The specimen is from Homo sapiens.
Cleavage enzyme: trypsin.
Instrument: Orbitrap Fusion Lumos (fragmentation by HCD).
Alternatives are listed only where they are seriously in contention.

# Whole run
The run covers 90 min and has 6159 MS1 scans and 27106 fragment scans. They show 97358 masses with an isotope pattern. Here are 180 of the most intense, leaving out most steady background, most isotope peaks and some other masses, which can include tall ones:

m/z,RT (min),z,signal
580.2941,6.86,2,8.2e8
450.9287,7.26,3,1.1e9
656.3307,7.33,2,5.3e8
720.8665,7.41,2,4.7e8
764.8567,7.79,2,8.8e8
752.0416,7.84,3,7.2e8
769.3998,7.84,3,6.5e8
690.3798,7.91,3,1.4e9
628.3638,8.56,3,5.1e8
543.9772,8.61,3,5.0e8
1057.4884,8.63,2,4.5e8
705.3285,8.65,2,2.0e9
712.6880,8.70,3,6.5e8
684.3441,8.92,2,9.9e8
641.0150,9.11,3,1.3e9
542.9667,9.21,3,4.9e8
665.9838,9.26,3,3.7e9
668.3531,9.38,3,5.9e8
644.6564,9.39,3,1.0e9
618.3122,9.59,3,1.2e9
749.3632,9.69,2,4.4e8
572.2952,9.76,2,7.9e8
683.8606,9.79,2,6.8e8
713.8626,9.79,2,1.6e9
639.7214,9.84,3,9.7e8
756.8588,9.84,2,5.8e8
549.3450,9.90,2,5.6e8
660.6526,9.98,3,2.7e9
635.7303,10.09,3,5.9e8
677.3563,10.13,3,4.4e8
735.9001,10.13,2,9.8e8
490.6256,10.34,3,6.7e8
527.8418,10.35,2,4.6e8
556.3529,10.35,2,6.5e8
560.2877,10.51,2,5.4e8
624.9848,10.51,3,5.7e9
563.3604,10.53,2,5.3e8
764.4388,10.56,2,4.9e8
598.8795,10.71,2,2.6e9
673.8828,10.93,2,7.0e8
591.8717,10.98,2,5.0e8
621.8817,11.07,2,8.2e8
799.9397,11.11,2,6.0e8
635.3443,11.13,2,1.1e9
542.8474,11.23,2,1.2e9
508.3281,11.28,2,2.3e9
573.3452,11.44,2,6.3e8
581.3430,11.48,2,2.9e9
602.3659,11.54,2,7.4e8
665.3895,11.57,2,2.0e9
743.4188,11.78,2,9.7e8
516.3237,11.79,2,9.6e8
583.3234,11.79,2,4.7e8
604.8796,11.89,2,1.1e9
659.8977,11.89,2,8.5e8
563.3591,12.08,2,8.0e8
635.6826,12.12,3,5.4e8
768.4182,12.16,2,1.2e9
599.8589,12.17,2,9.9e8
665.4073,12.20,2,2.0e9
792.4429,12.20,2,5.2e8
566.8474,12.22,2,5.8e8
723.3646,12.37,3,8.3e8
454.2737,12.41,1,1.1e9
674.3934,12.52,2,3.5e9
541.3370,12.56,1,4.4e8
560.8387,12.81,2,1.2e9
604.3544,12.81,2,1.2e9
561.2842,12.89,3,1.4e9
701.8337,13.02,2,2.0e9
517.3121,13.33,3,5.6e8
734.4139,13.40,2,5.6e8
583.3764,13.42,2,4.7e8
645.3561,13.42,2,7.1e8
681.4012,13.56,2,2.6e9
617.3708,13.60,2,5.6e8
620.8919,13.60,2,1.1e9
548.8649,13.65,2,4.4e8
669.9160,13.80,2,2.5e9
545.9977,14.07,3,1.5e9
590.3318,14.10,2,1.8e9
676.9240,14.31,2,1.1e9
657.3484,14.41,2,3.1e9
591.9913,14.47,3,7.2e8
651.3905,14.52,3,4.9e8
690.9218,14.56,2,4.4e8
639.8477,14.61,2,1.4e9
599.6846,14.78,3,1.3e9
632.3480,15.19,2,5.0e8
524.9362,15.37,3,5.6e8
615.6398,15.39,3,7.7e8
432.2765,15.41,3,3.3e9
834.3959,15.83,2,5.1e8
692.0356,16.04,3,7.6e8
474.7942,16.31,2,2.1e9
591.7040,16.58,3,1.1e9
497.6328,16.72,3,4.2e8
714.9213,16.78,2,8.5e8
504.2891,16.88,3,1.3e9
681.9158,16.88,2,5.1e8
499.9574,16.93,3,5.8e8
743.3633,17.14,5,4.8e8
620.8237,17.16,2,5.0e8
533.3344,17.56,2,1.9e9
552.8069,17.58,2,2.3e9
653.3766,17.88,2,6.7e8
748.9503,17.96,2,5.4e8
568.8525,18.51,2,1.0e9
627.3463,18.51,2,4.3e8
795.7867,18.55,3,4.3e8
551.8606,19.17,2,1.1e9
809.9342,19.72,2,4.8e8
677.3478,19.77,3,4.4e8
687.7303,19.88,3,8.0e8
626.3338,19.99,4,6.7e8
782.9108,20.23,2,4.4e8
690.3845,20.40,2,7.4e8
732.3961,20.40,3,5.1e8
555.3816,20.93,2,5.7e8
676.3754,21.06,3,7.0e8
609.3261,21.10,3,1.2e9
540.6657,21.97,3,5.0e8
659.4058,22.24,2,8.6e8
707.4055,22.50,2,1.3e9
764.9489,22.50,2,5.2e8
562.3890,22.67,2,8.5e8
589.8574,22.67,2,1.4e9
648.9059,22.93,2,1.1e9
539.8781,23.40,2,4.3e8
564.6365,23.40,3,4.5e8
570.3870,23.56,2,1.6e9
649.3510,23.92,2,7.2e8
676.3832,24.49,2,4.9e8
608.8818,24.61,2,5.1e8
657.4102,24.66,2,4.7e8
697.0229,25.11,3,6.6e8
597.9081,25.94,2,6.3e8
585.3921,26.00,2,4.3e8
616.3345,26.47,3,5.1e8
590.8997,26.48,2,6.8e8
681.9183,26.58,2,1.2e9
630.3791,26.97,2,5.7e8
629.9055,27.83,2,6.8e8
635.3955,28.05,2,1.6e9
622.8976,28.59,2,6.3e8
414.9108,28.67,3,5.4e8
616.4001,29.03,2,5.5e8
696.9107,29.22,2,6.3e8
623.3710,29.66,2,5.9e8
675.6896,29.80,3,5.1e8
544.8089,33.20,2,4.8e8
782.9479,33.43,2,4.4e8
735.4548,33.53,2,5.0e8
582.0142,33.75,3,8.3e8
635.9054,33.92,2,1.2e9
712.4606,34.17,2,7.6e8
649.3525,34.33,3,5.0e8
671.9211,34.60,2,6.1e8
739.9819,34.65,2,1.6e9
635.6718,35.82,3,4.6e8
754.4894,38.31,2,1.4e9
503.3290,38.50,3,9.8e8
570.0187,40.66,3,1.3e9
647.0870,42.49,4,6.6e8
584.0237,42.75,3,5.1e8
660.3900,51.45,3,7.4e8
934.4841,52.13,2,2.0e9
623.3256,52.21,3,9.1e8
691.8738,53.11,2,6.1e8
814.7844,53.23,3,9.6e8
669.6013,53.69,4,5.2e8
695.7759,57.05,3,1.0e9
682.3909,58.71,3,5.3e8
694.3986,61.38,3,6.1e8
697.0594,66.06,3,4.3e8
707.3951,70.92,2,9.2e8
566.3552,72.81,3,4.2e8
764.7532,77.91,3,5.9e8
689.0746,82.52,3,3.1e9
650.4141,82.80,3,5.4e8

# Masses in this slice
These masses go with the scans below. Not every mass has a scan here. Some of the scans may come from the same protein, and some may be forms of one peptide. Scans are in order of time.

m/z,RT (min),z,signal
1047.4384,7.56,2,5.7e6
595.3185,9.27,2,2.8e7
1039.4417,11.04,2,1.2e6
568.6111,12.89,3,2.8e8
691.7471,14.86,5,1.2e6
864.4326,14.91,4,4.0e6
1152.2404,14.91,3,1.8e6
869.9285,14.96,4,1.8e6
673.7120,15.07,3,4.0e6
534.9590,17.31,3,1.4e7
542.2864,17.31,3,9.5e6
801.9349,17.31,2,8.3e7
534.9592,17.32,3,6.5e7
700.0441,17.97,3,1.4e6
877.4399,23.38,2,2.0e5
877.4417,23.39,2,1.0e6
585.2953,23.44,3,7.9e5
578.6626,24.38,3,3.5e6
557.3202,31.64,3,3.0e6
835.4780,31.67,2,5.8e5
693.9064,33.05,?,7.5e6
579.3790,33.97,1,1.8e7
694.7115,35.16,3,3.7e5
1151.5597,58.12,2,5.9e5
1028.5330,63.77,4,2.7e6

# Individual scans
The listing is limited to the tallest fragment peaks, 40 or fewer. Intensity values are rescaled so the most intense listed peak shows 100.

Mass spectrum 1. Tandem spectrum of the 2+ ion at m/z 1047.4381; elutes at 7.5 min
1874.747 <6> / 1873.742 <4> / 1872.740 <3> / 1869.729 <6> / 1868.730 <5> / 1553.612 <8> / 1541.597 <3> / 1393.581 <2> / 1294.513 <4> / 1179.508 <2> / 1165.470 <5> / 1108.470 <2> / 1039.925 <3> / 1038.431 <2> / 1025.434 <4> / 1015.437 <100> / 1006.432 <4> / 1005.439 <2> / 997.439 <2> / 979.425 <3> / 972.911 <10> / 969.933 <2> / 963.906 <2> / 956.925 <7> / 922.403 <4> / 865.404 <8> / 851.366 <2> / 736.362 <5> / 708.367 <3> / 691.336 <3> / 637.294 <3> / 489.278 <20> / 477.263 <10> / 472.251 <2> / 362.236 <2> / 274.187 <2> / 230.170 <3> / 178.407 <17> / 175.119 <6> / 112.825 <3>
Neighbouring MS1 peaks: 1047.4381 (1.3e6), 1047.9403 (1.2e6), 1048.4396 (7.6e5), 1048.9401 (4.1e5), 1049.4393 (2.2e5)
Possible identities:
- [TMTpro]-GDC[Carbamidomethyl]VEC[Carbamidomethyl]M[Oxidation]AC[Carbamidomethyl]SDNTVR | 99%
Peaks accounted for: y1 (175.119) | y2 (274.187) | y4 (489.278) | y6 (691.336) | y7 (851.366) | y8 (922.403) | b1 (362.236) | b2 (477.263) | b3 (637.294) | b4 (736.362) | b5 (865.404) | b6 (1025.434) | y4-NH3 (472.251) | y9-CH4SO (1005.439) | y10-CH4SO (1165.470) | y11-CH4SO (1294.513) | y12-CH4SO (1393.581) | y13-CH4SO (1553.612) | b7-CH4SO (1108.470) | b8-CH4SO (1179.508) | b11-CH4SO (1541.597) | a4 (708.367) | a6 (997.439) | precursor-CH4SO^2+ (1015.437) | precursor-H2O^2+ (1038.431)

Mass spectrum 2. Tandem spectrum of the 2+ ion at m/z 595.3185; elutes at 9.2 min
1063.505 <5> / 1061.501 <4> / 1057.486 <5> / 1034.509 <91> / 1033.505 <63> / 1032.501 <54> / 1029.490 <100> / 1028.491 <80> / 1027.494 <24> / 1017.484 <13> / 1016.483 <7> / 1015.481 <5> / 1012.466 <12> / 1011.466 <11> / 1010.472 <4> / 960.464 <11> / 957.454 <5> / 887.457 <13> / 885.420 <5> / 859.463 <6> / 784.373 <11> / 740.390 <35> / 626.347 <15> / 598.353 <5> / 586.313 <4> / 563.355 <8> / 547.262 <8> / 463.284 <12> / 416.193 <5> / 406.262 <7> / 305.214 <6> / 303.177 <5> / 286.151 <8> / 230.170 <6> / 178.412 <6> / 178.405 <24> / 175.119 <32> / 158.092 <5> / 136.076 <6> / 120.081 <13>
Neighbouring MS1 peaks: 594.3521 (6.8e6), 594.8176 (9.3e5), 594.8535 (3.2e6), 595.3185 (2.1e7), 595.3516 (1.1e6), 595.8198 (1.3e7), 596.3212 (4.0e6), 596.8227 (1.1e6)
Possible identities:
- [TMTpro]-TGYNFQR | 99%
Peaks accounted for: y1 (175.119) | y2 (303.177) | y6 (784.373) | b1 (406.262) | b2 (463.284) | b3 (626.347) | b4 (740.390) | b5 (887.457) | y1-NH3 (158.092) | y2-NH3 (286.151) | y4-NH3 (547.262) | a3 (598.353) | a5 (859.463) | precursor-H2O^2+ (586.313) | imm F (120.081) | imm Y (136.076) | cleaved tag (305.214)

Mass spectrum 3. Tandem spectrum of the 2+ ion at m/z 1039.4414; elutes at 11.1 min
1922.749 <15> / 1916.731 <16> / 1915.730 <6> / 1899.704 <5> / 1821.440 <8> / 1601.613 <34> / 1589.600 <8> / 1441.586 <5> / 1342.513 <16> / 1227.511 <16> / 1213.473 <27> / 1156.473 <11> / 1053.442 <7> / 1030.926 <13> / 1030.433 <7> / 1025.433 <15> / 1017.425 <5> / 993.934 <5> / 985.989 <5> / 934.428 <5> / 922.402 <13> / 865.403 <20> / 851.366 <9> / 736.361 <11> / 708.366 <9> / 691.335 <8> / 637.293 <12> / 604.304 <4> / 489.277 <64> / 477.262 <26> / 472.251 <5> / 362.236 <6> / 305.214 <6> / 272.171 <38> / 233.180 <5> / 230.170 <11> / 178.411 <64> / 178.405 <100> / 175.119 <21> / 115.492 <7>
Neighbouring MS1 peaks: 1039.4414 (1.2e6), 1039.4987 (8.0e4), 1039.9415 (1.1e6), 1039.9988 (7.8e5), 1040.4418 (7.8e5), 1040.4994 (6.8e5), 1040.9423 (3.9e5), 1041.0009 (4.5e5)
Compared with scan 1, the neutral mass is about 15.99 Da lighter. Shared peaks include scan 1's b4, b5, b6, y1, y4, y6, y7 and y8.
Possible identities:
- [TMTpro]-GDC[Carbamidomethyl]VEC[Carbamidomethyl]MAC[Carbamidomethyl]SDNTVR | 99%
Peaks accounted for: y1 (175.119) | y4 (489.277) | y5 (604.304) | y6 (691.335) | y7 (851.366) | y8 (922.402) | y9 (1053.442) | y10 (1213.473) | y11 (1342.513) | y12 (1441.586) | y13 (1601.613) | b1 (362.236) | b2 (477.262) | b3 (637.293) | b4 (736.361) | b5 (865.403) | b6 (1025.433) | b7 (1156.473) | b8 (1227.511) | b11 (1589.600) | y4-NH3 (472.251) | a4 (708.366) | precursor-H2O^2+ (1030.433) | precursor-NH3^2+ (1030.926) | cleaved tag (305.214)

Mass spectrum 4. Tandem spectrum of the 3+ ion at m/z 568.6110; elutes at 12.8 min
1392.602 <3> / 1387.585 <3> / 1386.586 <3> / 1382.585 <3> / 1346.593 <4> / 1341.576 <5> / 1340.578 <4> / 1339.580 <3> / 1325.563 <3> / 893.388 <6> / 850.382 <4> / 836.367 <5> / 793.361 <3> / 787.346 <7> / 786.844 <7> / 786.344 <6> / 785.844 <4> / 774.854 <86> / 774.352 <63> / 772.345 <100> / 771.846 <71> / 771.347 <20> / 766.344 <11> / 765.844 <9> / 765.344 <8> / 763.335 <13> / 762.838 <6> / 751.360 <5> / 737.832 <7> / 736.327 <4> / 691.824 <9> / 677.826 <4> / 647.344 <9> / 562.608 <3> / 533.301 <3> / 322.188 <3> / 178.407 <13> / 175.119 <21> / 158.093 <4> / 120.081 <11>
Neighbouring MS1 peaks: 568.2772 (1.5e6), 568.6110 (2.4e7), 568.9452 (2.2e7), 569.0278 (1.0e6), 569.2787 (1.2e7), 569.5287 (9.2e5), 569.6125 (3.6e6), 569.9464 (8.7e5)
Possible identities: not identified

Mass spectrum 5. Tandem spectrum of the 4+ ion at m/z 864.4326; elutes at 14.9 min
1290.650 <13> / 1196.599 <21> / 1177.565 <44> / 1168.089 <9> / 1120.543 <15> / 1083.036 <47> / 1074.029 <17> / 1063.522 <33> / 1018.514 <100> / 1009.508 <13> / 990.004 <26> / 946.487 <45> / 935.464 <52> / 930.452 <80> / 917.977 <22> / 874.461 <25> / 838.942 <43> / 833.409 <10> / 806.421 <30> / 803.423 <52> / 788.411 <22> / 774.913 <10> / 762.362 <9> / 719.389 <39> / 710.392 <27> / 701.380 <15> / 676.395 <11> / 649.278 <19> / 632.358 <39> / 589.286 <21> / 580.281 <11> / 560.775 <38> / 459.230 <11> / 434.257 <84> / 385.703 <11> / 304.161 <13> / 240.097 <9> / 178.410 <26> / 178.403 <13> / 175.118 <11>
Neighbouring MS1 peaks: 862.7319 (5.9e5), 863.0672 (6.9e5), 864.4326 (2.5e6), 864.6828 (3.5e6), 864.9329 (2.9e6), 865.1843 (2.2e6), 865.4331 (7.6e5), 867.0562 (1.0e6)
Possible identities:
- [TMTpro]-EPTSSEQGGLEGSGSAAGEGK[TMTpro]PALSEEER | 99%
Peaks accounted for: y1 (175.118) | y2 (304.161) | y5 (649.278) | y6 (762.362) | y8 (930.452) | y10^2+ (710.392) | y11^2+ (774.913) | y12^2+ (803.423) | y13^2+ (838.942) | y14^2+ (874.461) | y15^2+ (917.977) | y16^2+ (946.487) | y17^2+ (990.004) | y18^2+ (1018.514) | y19^2+ (1083.036) | y21^2+ (1168.089) | y22^2+ (1196.599) | b1 (434.257) | b3 (632.358) | b4 (719.389) | b5 (806.421) | b6 (935.464) | b7 (1063.522) | b8 (1120.543) | b9 (1177.565) | b10 (1290.650) | y18-H2O^2+ (1009.508) | y19-H2O^2+ (1074.029) | b4-H2O (701.380) | b5-H2O (788.411) | int. GEGK[TMTpro] (676.395)

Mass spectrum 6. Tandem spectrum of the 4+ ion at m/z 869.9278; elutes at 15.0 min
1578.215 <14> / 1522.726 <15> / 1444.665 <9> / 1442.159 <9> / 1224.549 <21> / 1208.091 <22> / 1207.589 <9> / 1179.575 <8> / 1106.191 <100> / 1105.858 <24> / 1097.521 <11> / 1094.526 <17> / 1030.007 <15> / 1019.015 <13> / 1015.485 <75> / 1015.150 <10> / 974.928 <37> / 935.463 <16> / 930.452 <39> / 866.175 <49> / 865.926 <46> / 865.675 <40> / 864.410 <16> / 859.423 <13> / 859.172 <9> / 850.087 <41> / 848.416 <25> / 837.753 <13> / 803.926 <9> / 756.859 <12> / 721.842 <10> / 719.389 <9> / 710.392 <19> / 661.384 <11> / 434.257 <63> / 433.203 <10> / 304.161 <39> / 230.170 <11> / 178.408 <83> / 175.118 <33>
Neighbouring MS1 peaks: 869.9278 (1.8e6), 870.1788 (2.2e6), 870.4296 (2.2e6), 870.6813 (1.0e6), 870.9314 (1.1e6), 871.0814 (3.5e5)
Possible identities:
- [TMTpro]-EPTSSEQGGLEGSGSAAGEGK[TMTpro]PALSEEER, carrying a sodium ion in place of a proton (+21.982 Da) at an undetermined site | 40%
Peaks accounted for: y1 (175.118) | y2 (304.161) | y3 (433.203) | y8 (930.452) | y10^2+ (710.392) | y22^2+ (1207.589) | y28^3+ (1015.150) | b1 (434.257) | b4 (719.389) | b6 (935.463) | precursor-NH3^4+ (865.675) | precursor-NH3^4+ isotope (865.926) | precursor-NH3^4+ 2nd isotope (866.175) | y22^2+ isotope (1208.091)

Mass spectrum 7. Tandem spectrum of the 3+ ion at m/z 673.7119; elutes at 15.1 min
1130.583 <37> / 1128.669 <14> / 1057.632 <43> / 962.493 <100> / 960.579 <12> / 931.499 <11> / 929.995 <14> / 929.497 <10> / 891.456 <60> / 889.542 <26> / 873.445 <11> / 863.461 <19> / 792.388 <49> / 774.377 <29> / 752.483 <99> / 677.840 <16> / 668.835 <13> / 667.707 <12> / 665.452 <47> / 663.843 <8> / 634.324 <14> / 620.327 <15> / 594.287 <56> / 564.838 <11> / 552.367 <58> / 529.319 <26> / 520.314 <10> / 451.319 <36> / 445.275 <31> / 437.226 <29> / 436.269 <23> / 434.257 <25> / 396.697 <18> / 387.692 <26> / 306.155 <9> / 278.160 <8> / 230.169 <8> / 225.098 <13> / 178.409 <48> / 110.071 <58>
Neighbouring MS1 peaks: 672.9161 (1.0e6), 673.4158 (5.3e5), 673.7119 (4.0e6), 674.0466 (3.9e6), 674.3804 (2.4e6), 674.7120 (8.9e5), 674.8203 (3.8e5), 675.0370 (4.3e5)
Possible identities:
- [TMTpro]-EC[Carbamidomethyl]PTVAPAHSLTK[TMTpro] | 99%
Peaks accounted for: y1 (451.319) | y2 (552.367) | y3 (665.452) | y4 (752.483) | y5 (889.542) | y5^2+ (445.275) | y6 (960.579) | y7 (1057.632) | y7^2+ (529.319) | y8 (1128.669) | y8^2+ (564.838) | b1 (434.257) | b2 (594.287) | b4 (792.388) | b5 (891.456) | b6 (962.493) | b8 (1130.583) | b9^2+ (634.324) | b10^2+ (677.840) | y5-H2O^2+ (436.269) | y7-H2O^2+ (520.314) | b4-H2O (774.377) | b5-H2O (873.445) | b10-H2O^2+ (668.835) | a5 (863.461) | precursor-H2O^3+ (667.707) | int. HS (225.098) | int. PAH (306.155) | imm H (110.071)

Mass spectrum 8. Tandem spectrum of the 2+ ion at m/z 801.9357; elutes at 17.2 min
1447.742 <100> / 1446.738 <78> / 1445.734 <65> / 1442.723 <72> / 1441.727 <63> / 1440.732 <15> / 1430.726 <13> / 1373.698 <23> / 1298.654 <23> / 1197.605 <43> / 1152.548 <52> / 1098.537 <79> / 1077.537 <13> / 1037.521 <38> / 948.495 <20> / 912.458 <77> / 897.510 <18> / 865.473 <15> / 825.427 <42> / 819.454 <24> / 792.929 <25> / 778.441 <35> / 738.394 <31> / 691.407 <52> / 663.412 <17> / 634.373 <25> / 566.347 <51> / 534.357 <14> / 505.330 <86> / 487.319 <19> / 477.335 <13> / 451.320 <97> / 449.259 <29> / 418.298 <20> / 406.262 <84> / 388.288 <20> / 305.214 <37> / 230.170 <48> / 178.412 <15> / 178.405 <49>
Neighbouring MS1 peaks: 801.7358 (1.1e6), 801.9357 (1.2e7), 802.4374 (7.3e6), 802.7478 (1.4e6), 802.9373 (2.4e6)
Possible identities:
- [TMTpro]-TVWSSGDDK[TMTpro] | 99%
Peaks accounted for: y1 (451.320) | y2 (566.347) | y4 (738.394) | y5 (825.427) | y6 (912.458) | y7 (1098.537) | y8 (1197.605) | b1 (406.262) | b2 (505.330) | b3 (691.407) | b4 (778.441) | b5 (865.473) | b7 (1037.521) | b8 (1152.548) | b2-H2O (487.319) | a2 (477.335) | a3 (663.412) | precursor-H2O^2+ (792.929) | cleaved tag (305.214)

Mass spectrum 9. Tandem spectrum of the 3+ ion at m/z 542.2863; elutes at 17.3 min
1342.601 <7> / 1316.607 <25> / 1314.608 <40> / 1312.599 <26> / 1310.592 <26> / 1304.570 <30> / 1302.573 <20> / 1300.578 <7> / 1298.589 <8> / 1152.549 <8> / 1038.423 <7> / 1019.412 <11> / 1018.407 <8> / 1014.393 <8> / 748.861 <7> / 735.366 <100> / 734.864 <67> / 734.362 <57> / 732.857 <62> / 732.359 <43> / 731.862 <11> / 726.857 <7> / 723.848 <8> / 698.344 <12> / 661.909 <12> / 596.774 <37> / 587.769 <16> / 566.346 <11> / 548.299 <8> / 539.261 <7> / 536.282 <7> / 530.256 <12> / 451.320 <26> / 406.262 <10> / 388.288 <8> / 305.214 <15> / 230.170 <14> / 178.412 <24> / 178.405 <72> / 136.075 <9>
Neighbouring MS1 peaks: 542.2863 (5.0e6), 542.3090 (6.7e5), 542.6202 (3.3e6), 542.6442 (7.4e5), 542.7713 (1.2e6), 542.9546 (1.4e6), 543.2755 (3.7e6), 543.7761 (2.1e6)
Possible identities:
- [TMTpro]-TVWSSGDDK[TMTpro] and a sodium ion in place of a proton (+21.982 Da), position not fixed by the fragments | 40%
Peaks accounted for: y1 (451.320) | y2 (566.346) | b1 (406.262) | precursor-H2O^3+ (536.282) | cleaved tag (305.214)

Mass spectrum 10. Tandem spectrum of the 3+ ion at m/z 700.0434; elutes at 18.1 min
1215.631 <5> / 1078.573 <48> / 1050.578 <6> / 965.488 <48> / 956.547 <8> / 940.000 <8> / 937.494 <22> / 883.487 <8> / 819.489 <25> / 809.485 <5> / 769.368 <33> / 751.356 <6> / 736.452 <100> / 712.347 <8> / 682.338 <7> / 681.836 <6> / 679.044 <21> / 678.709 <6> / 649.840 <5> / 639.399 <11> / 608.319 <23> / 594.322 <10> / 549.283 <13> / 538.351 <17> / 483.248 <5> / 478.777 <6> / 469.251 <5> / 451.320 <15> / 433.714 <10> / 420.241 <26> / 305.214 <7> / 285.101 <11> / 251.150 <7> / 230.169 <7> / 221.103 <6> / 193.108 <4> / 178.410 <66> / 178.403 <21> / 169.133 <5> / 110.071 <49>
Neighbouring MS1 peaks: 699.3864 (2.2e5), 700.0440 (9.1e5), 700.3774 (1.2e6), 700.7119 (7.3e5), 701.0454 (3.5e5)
Possible identities:
- [TMTpro]-N[Deamidated]EYGPVLHM[Oxidation]PTSK[TMTpro] | 99%
Peaks accounted for: y1 (451.320) | y2 (538.351) | y3 (639.399) | y4 (736.452) | y5 (883.487) | b1 (420.241) | b2 (549.283) | b3 (712.347) | b4 (769.368) | b6 (965.488) | b7 (1078.573) | b8 (1215.631) | b8^2+ (608.319) | b9^2+ (681.836) | y5-CH4SO (819.489) | y6-CH4SO (956.547) | b4-H2O (751.356) | a6 (937.494) | a7 (1050.578) | precursor-CH4SO^3+ (678.709) | int. LH (251.150) | int. HM[Oxidation] (285.101) | imm H (110.071) | cleaved tag (305.214) | b9^2+ isotope (682.338)

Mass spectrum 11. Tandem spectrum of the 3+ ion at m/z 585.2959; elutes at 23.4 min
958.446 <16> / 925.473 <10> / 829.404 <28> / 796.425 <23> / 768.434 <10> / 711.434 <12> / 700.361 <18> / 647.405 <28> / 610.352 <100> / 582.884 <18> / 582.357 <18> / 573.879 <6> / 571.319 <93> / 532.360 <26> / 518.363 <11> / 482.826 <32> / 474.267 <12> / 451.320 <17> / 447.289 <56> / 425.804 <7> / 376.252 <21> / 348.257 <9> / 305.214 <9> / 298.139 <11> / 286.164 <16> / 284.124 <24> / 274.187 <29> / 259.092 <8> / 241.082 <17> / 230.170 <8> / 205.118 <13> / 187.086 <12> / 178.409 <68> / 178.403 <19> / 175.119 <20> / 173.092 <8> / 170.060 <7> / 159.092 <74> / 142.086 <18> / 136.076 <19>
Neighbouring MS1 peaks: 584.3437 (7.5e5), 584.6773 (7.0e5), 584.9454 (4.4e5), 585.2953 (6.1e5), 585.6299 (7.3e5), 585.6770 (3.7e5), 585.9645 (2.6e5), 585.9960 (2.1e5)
Possible identities:
- [TMTpro]-AAYWEEEPAEVR | 99%
Peaks accounted for: y1 (175.119) | y2 (274.187) | y4 (474.267) | y5 (571.319) | y5^2+ (286.164) | y6 (700.361) | y7 (829.404) | y8 (958.446) | b1 (376.252) | b2 (447.289) | b3 (610.352) | b4 (796.425) | b5 (925.473) | a1 (348.257) | a3 (582.357) | a4 (768.434) | int. EE-H2O (241.082) | int. EE (259.092) | int. EPA (298.139) | imm Y (136.076) | imm W (159.092) | cleaved tag (305.214)

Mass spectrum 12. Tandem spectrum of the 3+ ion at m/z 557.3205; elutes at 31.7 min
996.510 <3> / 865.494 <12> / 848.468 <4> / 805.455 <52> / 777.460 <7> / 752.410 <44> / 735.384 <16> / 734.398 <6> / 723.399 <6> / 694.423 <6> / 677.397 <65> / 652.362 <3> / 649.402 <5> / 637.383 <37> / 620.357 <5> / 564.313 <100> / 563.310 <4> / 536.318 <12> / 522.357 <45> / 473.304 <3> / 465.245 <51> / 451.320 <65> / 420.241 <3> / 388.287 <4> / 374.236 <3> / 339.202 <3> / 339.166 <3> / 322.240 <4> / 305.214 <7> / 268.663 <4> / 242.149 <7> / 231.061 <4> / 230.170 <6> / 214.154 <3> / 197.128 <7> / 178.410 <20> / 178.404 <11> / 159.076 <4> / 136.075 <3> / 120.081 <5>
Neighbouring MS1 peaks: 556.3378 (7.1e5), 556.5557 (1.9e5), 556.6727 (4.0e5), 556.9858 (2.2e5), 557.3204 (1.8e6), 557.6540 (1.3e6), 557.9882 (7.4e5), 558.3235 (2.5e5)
Possible identities:
- [TMTpro]-C[Carbamidomethyl]VLQIDN[Deamidated]AK[TMTpro] | 99%
Peaks accounted for: y1 (451.320) | y2 (522.357) | y3 (637.383) | y4 (752.410) | y5 (865.494) | b1 (465.245) | b2 (564.313) | b3 (677.397) | b4 (805.455) | y3-NH3 (620.357) | y4-H2O (734.398) | y4-NH3 (735.384) | y5-NH3 (848.468) | a2 (536.318) | a3 (649.402) | a4 (777.460) | int. LQ-CO (214.154) | int. DN[Deamidated] (231.061) | int. LQ (242.149) | cleaved tag (305.214)

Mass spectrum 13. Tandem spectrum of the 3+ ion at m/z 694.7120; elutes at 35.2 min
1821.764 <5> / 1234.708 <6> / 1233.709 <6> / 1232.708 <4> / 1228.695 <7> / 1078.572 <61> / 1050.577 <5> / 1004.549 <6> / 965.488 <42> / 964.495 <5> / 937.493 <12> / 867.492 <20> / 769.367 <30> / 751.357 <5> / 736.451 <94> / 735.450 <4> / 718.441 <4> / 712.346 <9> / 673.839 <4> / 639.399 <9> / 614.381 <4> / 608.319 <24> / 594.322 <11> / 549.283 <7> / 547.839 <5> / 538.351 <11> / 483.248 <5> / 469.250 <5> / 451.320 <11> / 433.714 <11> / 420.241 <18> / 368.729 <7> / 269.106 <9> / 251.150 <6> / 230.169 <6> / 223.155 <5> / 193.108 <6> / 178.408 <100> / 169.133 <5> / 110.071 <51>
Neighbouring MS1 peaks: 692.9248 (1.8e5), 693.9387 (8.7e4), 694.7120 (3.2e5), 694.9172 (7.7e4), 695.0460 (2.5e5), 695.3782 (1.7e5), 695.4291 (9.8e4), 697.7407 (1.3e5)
Against scan 10, this peptide measures about 15.99 Da lighter. Recurring here: scan 10's b4, b6, b7, b8^2+, y1, y2, y3 and y4. Shifted by that mass, divided by the ion's charge: that scan's b9^2+ to 673.839, y5 to 867.492.
Possible identities:
- [TMTpro]-N[Deamidated]EYGPVLHMPTSK[TMTpro] | 99%
Peaks accounted for: y1 (451.320) | y2 (538.351) | y3 (639.399) | y4 (736.451) | y4^2+ (368.729) | y5 (867.492) | y6 (1004.549) | b1 (420.241) | b2 (549.283) | b3 (712.346) | b4 (769.367) | b6 (965.488) | b7 (1078.572) | b8^2+ (608.319) | b9^2+ (673.839) | y4-H2O (718.441) | b4-H2O (751.357) | a6 (937.493) | a7 (1050.577) | int. LH-CO (223.155) | int. LH (251.150) | int. HM (269.106) | imm H (110.071)

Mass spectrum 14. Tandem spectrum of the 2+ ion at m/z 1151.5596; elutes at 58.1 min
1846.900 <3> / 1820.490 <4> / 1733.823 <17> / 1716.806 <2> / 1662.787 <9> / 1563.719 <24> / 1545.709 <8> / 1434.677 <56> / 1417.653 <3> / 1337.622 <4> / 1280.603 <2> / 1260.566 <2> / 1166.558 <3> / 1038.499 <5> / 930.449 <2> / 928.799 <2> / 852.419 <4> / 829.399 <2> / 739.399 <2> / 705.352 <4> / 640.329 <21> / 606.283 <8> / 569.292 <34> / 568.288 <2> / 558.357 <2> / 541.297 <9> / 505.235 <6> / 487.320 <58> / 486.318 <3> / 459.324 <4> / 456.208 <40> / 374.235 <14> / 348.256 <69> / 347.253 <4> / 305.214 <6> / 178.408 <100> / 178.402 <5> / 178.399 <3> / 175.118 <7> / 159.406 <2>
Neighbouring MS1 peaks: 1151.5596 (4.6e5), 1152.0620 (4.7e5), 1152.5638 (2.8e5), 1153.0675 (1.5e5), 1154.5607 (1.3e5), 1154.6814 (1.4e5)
Possible identities:
- [TMTpro]-C[Trioxidation]IAVEPGNQWFVTGSADR | 90%
Peaks accounted for: y1 (175.118) | y5 (505.235) | y6 (606.283) | y7 (705.352) | y8 (852.419) | y9 (1038.499) | y10 (1166.558) | y11 (1280.603) | y12 (1337.622) | y13 (1434.677) | y14 (1563.719) | y15 (1662.787) | y16 (1733.823) | y17 (1846.900) | b1 (456.208) | b2 (569.292) | b3 (640.329) | b4 (739.399) | y13-NH3 (1417.653) | y14-H2O (1545.709) | y16-NH3 (1716.806) | a2 (541.297) | cleaved tag (305.214)

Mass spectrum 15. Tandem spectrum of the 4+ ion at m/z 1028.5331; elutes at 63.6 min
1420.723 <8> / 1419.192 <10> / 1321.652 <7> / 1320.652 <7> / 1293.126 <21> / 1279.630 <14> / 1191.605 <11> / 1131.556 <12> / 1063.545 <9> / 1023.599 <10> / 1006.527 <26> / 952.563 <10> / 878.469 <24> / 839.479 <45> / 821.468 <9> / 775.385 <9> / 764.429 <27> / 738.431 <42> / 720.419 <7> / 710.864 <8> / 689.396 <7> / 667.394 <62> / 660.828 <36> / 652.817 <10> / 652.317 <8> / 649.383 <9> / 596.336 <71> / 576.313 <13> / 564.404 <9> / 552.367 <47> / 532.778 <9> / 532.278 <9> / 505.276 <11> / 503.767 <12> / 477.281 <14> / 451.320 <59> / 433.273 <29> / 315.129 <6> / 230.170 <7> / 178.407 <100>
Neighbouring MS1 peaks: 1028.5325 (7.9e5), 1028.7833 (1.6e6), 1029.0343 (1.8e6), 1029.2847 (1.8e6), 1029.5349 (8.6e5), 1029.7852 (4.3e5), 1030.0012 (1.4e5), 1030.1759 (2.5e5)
Possible identities:
- [TMTpro]-QYPANQGQEVEYFVAGTHPYPPGPGVALTADTK[TMTpro] | 90%
Peaks accounted for: y1 (451.320) | y2 (552.367) | y3 (667.394) | y4 (738.431) | y5 (839.479) | y6 (952.563) | y7 (1023.599) | b1 (433.273) | b2 (596.336) | b4 (764.429) | b5 (878.469) | b6 (1006.527) | b7 (1063.545) | b8 (1191.605) | b9 (1320.652) | y3-H2O (649.383) | y4-H2O (720.419) | y5-H2O (821.468) | int. GQE (315.129) | int. PPGPGV (505.276) | b9 isotope (1321.652)

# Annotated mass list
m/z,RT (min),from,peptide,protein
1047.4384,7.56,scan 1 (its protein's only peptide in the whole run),[TMTpro]-GDC[Carbamidomethyl]VEC[Carbamidomethyl]M[Oxidation]AC[Carbamidomethyl]SDNTVR,MPI (rests on one peptide)
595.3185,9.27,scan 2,[TMTpro]-TGYNFQR,PLRG1
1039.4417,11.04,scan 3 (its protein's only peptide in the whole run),[TMTpro]-GDC[Carbamidomethyl]VEC[Carbamidomethyl]MAC[Carbamidomethyl]SDNTVR,MPI (rests on one peptide)
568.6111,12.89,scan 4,unknown,-
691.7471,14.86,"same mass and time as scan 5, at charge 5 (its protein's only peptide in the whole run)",[TMTpro]-EPTSSEQGGLEGSGSAAGEGK[TMTpro]PALSEEER,UBXN1 (rests on one peptide)
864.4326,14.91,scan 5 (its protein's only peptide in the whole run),[TMTpro]-EPTSSEQGGLEGSGSAAGEGK[TMTpro]PALSEEER,UBXN1 (rests on one peptide)
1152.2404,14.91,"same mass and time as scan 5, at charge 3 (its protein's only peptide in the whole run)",[TMTpro]-EPTSSEQGGLEGSGSAAGEGK[TMTpro]PALSEEER,UBXN1 (rests on one peptide)
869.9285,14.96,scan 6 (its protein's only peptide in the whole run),[TMTpro]-EPTSSEQGGLEGSGSAAGEGK[TMTpro]PALSEEER with a sodium ion in place of a proton (+21.982 Da); the site is not settled (only a guess),"UBXN1, if the peptide is right (rests on one peptide)"
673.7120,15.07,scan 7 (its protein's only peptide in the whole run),[TMTpro]-EC[Carbamidomethyl]PTVAPAHSLTK[TMTpro],LIMCH1 (rests on one peptide)
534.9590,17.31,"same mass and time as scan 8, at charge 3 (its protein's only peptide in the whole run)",[TMTpro]-TVWSSGDDK[TMTpro],SPINT2 (rests on one peptide)
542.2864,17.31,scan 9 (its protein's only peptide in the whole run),"[TMTpro]-TVWSSGDDK[TMTpro] plus a sodium ion in place of a proton (+21.982 Da), site not determined (only a guess)","SPINT2, if the peptide is right (rests on one peptide)"
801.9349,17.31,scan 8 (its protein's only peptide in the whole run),[TMTpro]-TVWSSGDDK[TMTpro],SPINT2 (rests on one peptide)
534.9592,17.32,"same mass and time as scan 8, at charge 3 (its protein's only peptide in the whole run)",[TMTpro]-TVWSSGDDK[TMTpro],SPINT2 (rests on one peptide)
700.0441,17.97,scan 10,[TMTpro]-N[Deamidated]EYGPVLHM[Oxidation]PTSK[TMTpro],PLRG1
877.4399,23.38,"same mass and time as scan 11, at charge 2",[TMTpro]-AAYWEEEPAEVR,SEC23IP
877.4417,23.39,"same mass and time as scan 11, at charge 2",[TMTpro]-AAYWEEEPAEVR,SEC23IP
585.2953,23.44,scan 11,[TMTpro]-AAYWEEEPAEVR,SEC23IP
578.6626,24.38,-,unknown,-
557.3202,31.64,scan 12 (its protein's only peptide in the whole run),[TMTpro]-C[Carbamidomethyl]VLQIDN[Deamidated]AK[TMTpro],KRT20 (or a close relative) (rests on one peptide)
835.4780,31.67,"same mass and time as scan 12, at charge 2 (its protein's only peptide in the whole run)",[TMTpro]-C[Carbamidomethyl]VLQIDN[Deamidated]AK[TMTpro],KRT20 (or a close relative) (rests on one peptide)
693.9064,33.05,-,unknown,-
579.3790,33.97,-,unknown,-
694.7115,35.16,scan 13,[TMTpro]-N[Deamidated]EYGPVLHMPTSK[TMTpro],PLRG1
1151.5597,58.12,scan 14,[TMTpro]-C[Trioxidation]IAVEPGNQWFVTGSADR,PLRG1
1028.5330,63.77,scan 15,[TMTpro]-QYPANQGQEVEYFVAGTHPYPPGPGVALTADTK[TMTpro],PLRG1

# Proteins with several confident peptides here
- Scans 2, 10, 13, 14 and 15: 4 peptides of Pleiotropic regulator 1 (PLRG1, O43660). These scans cover residues 50-62, 81-113, 209-226 and 443-449 of its 514 residues.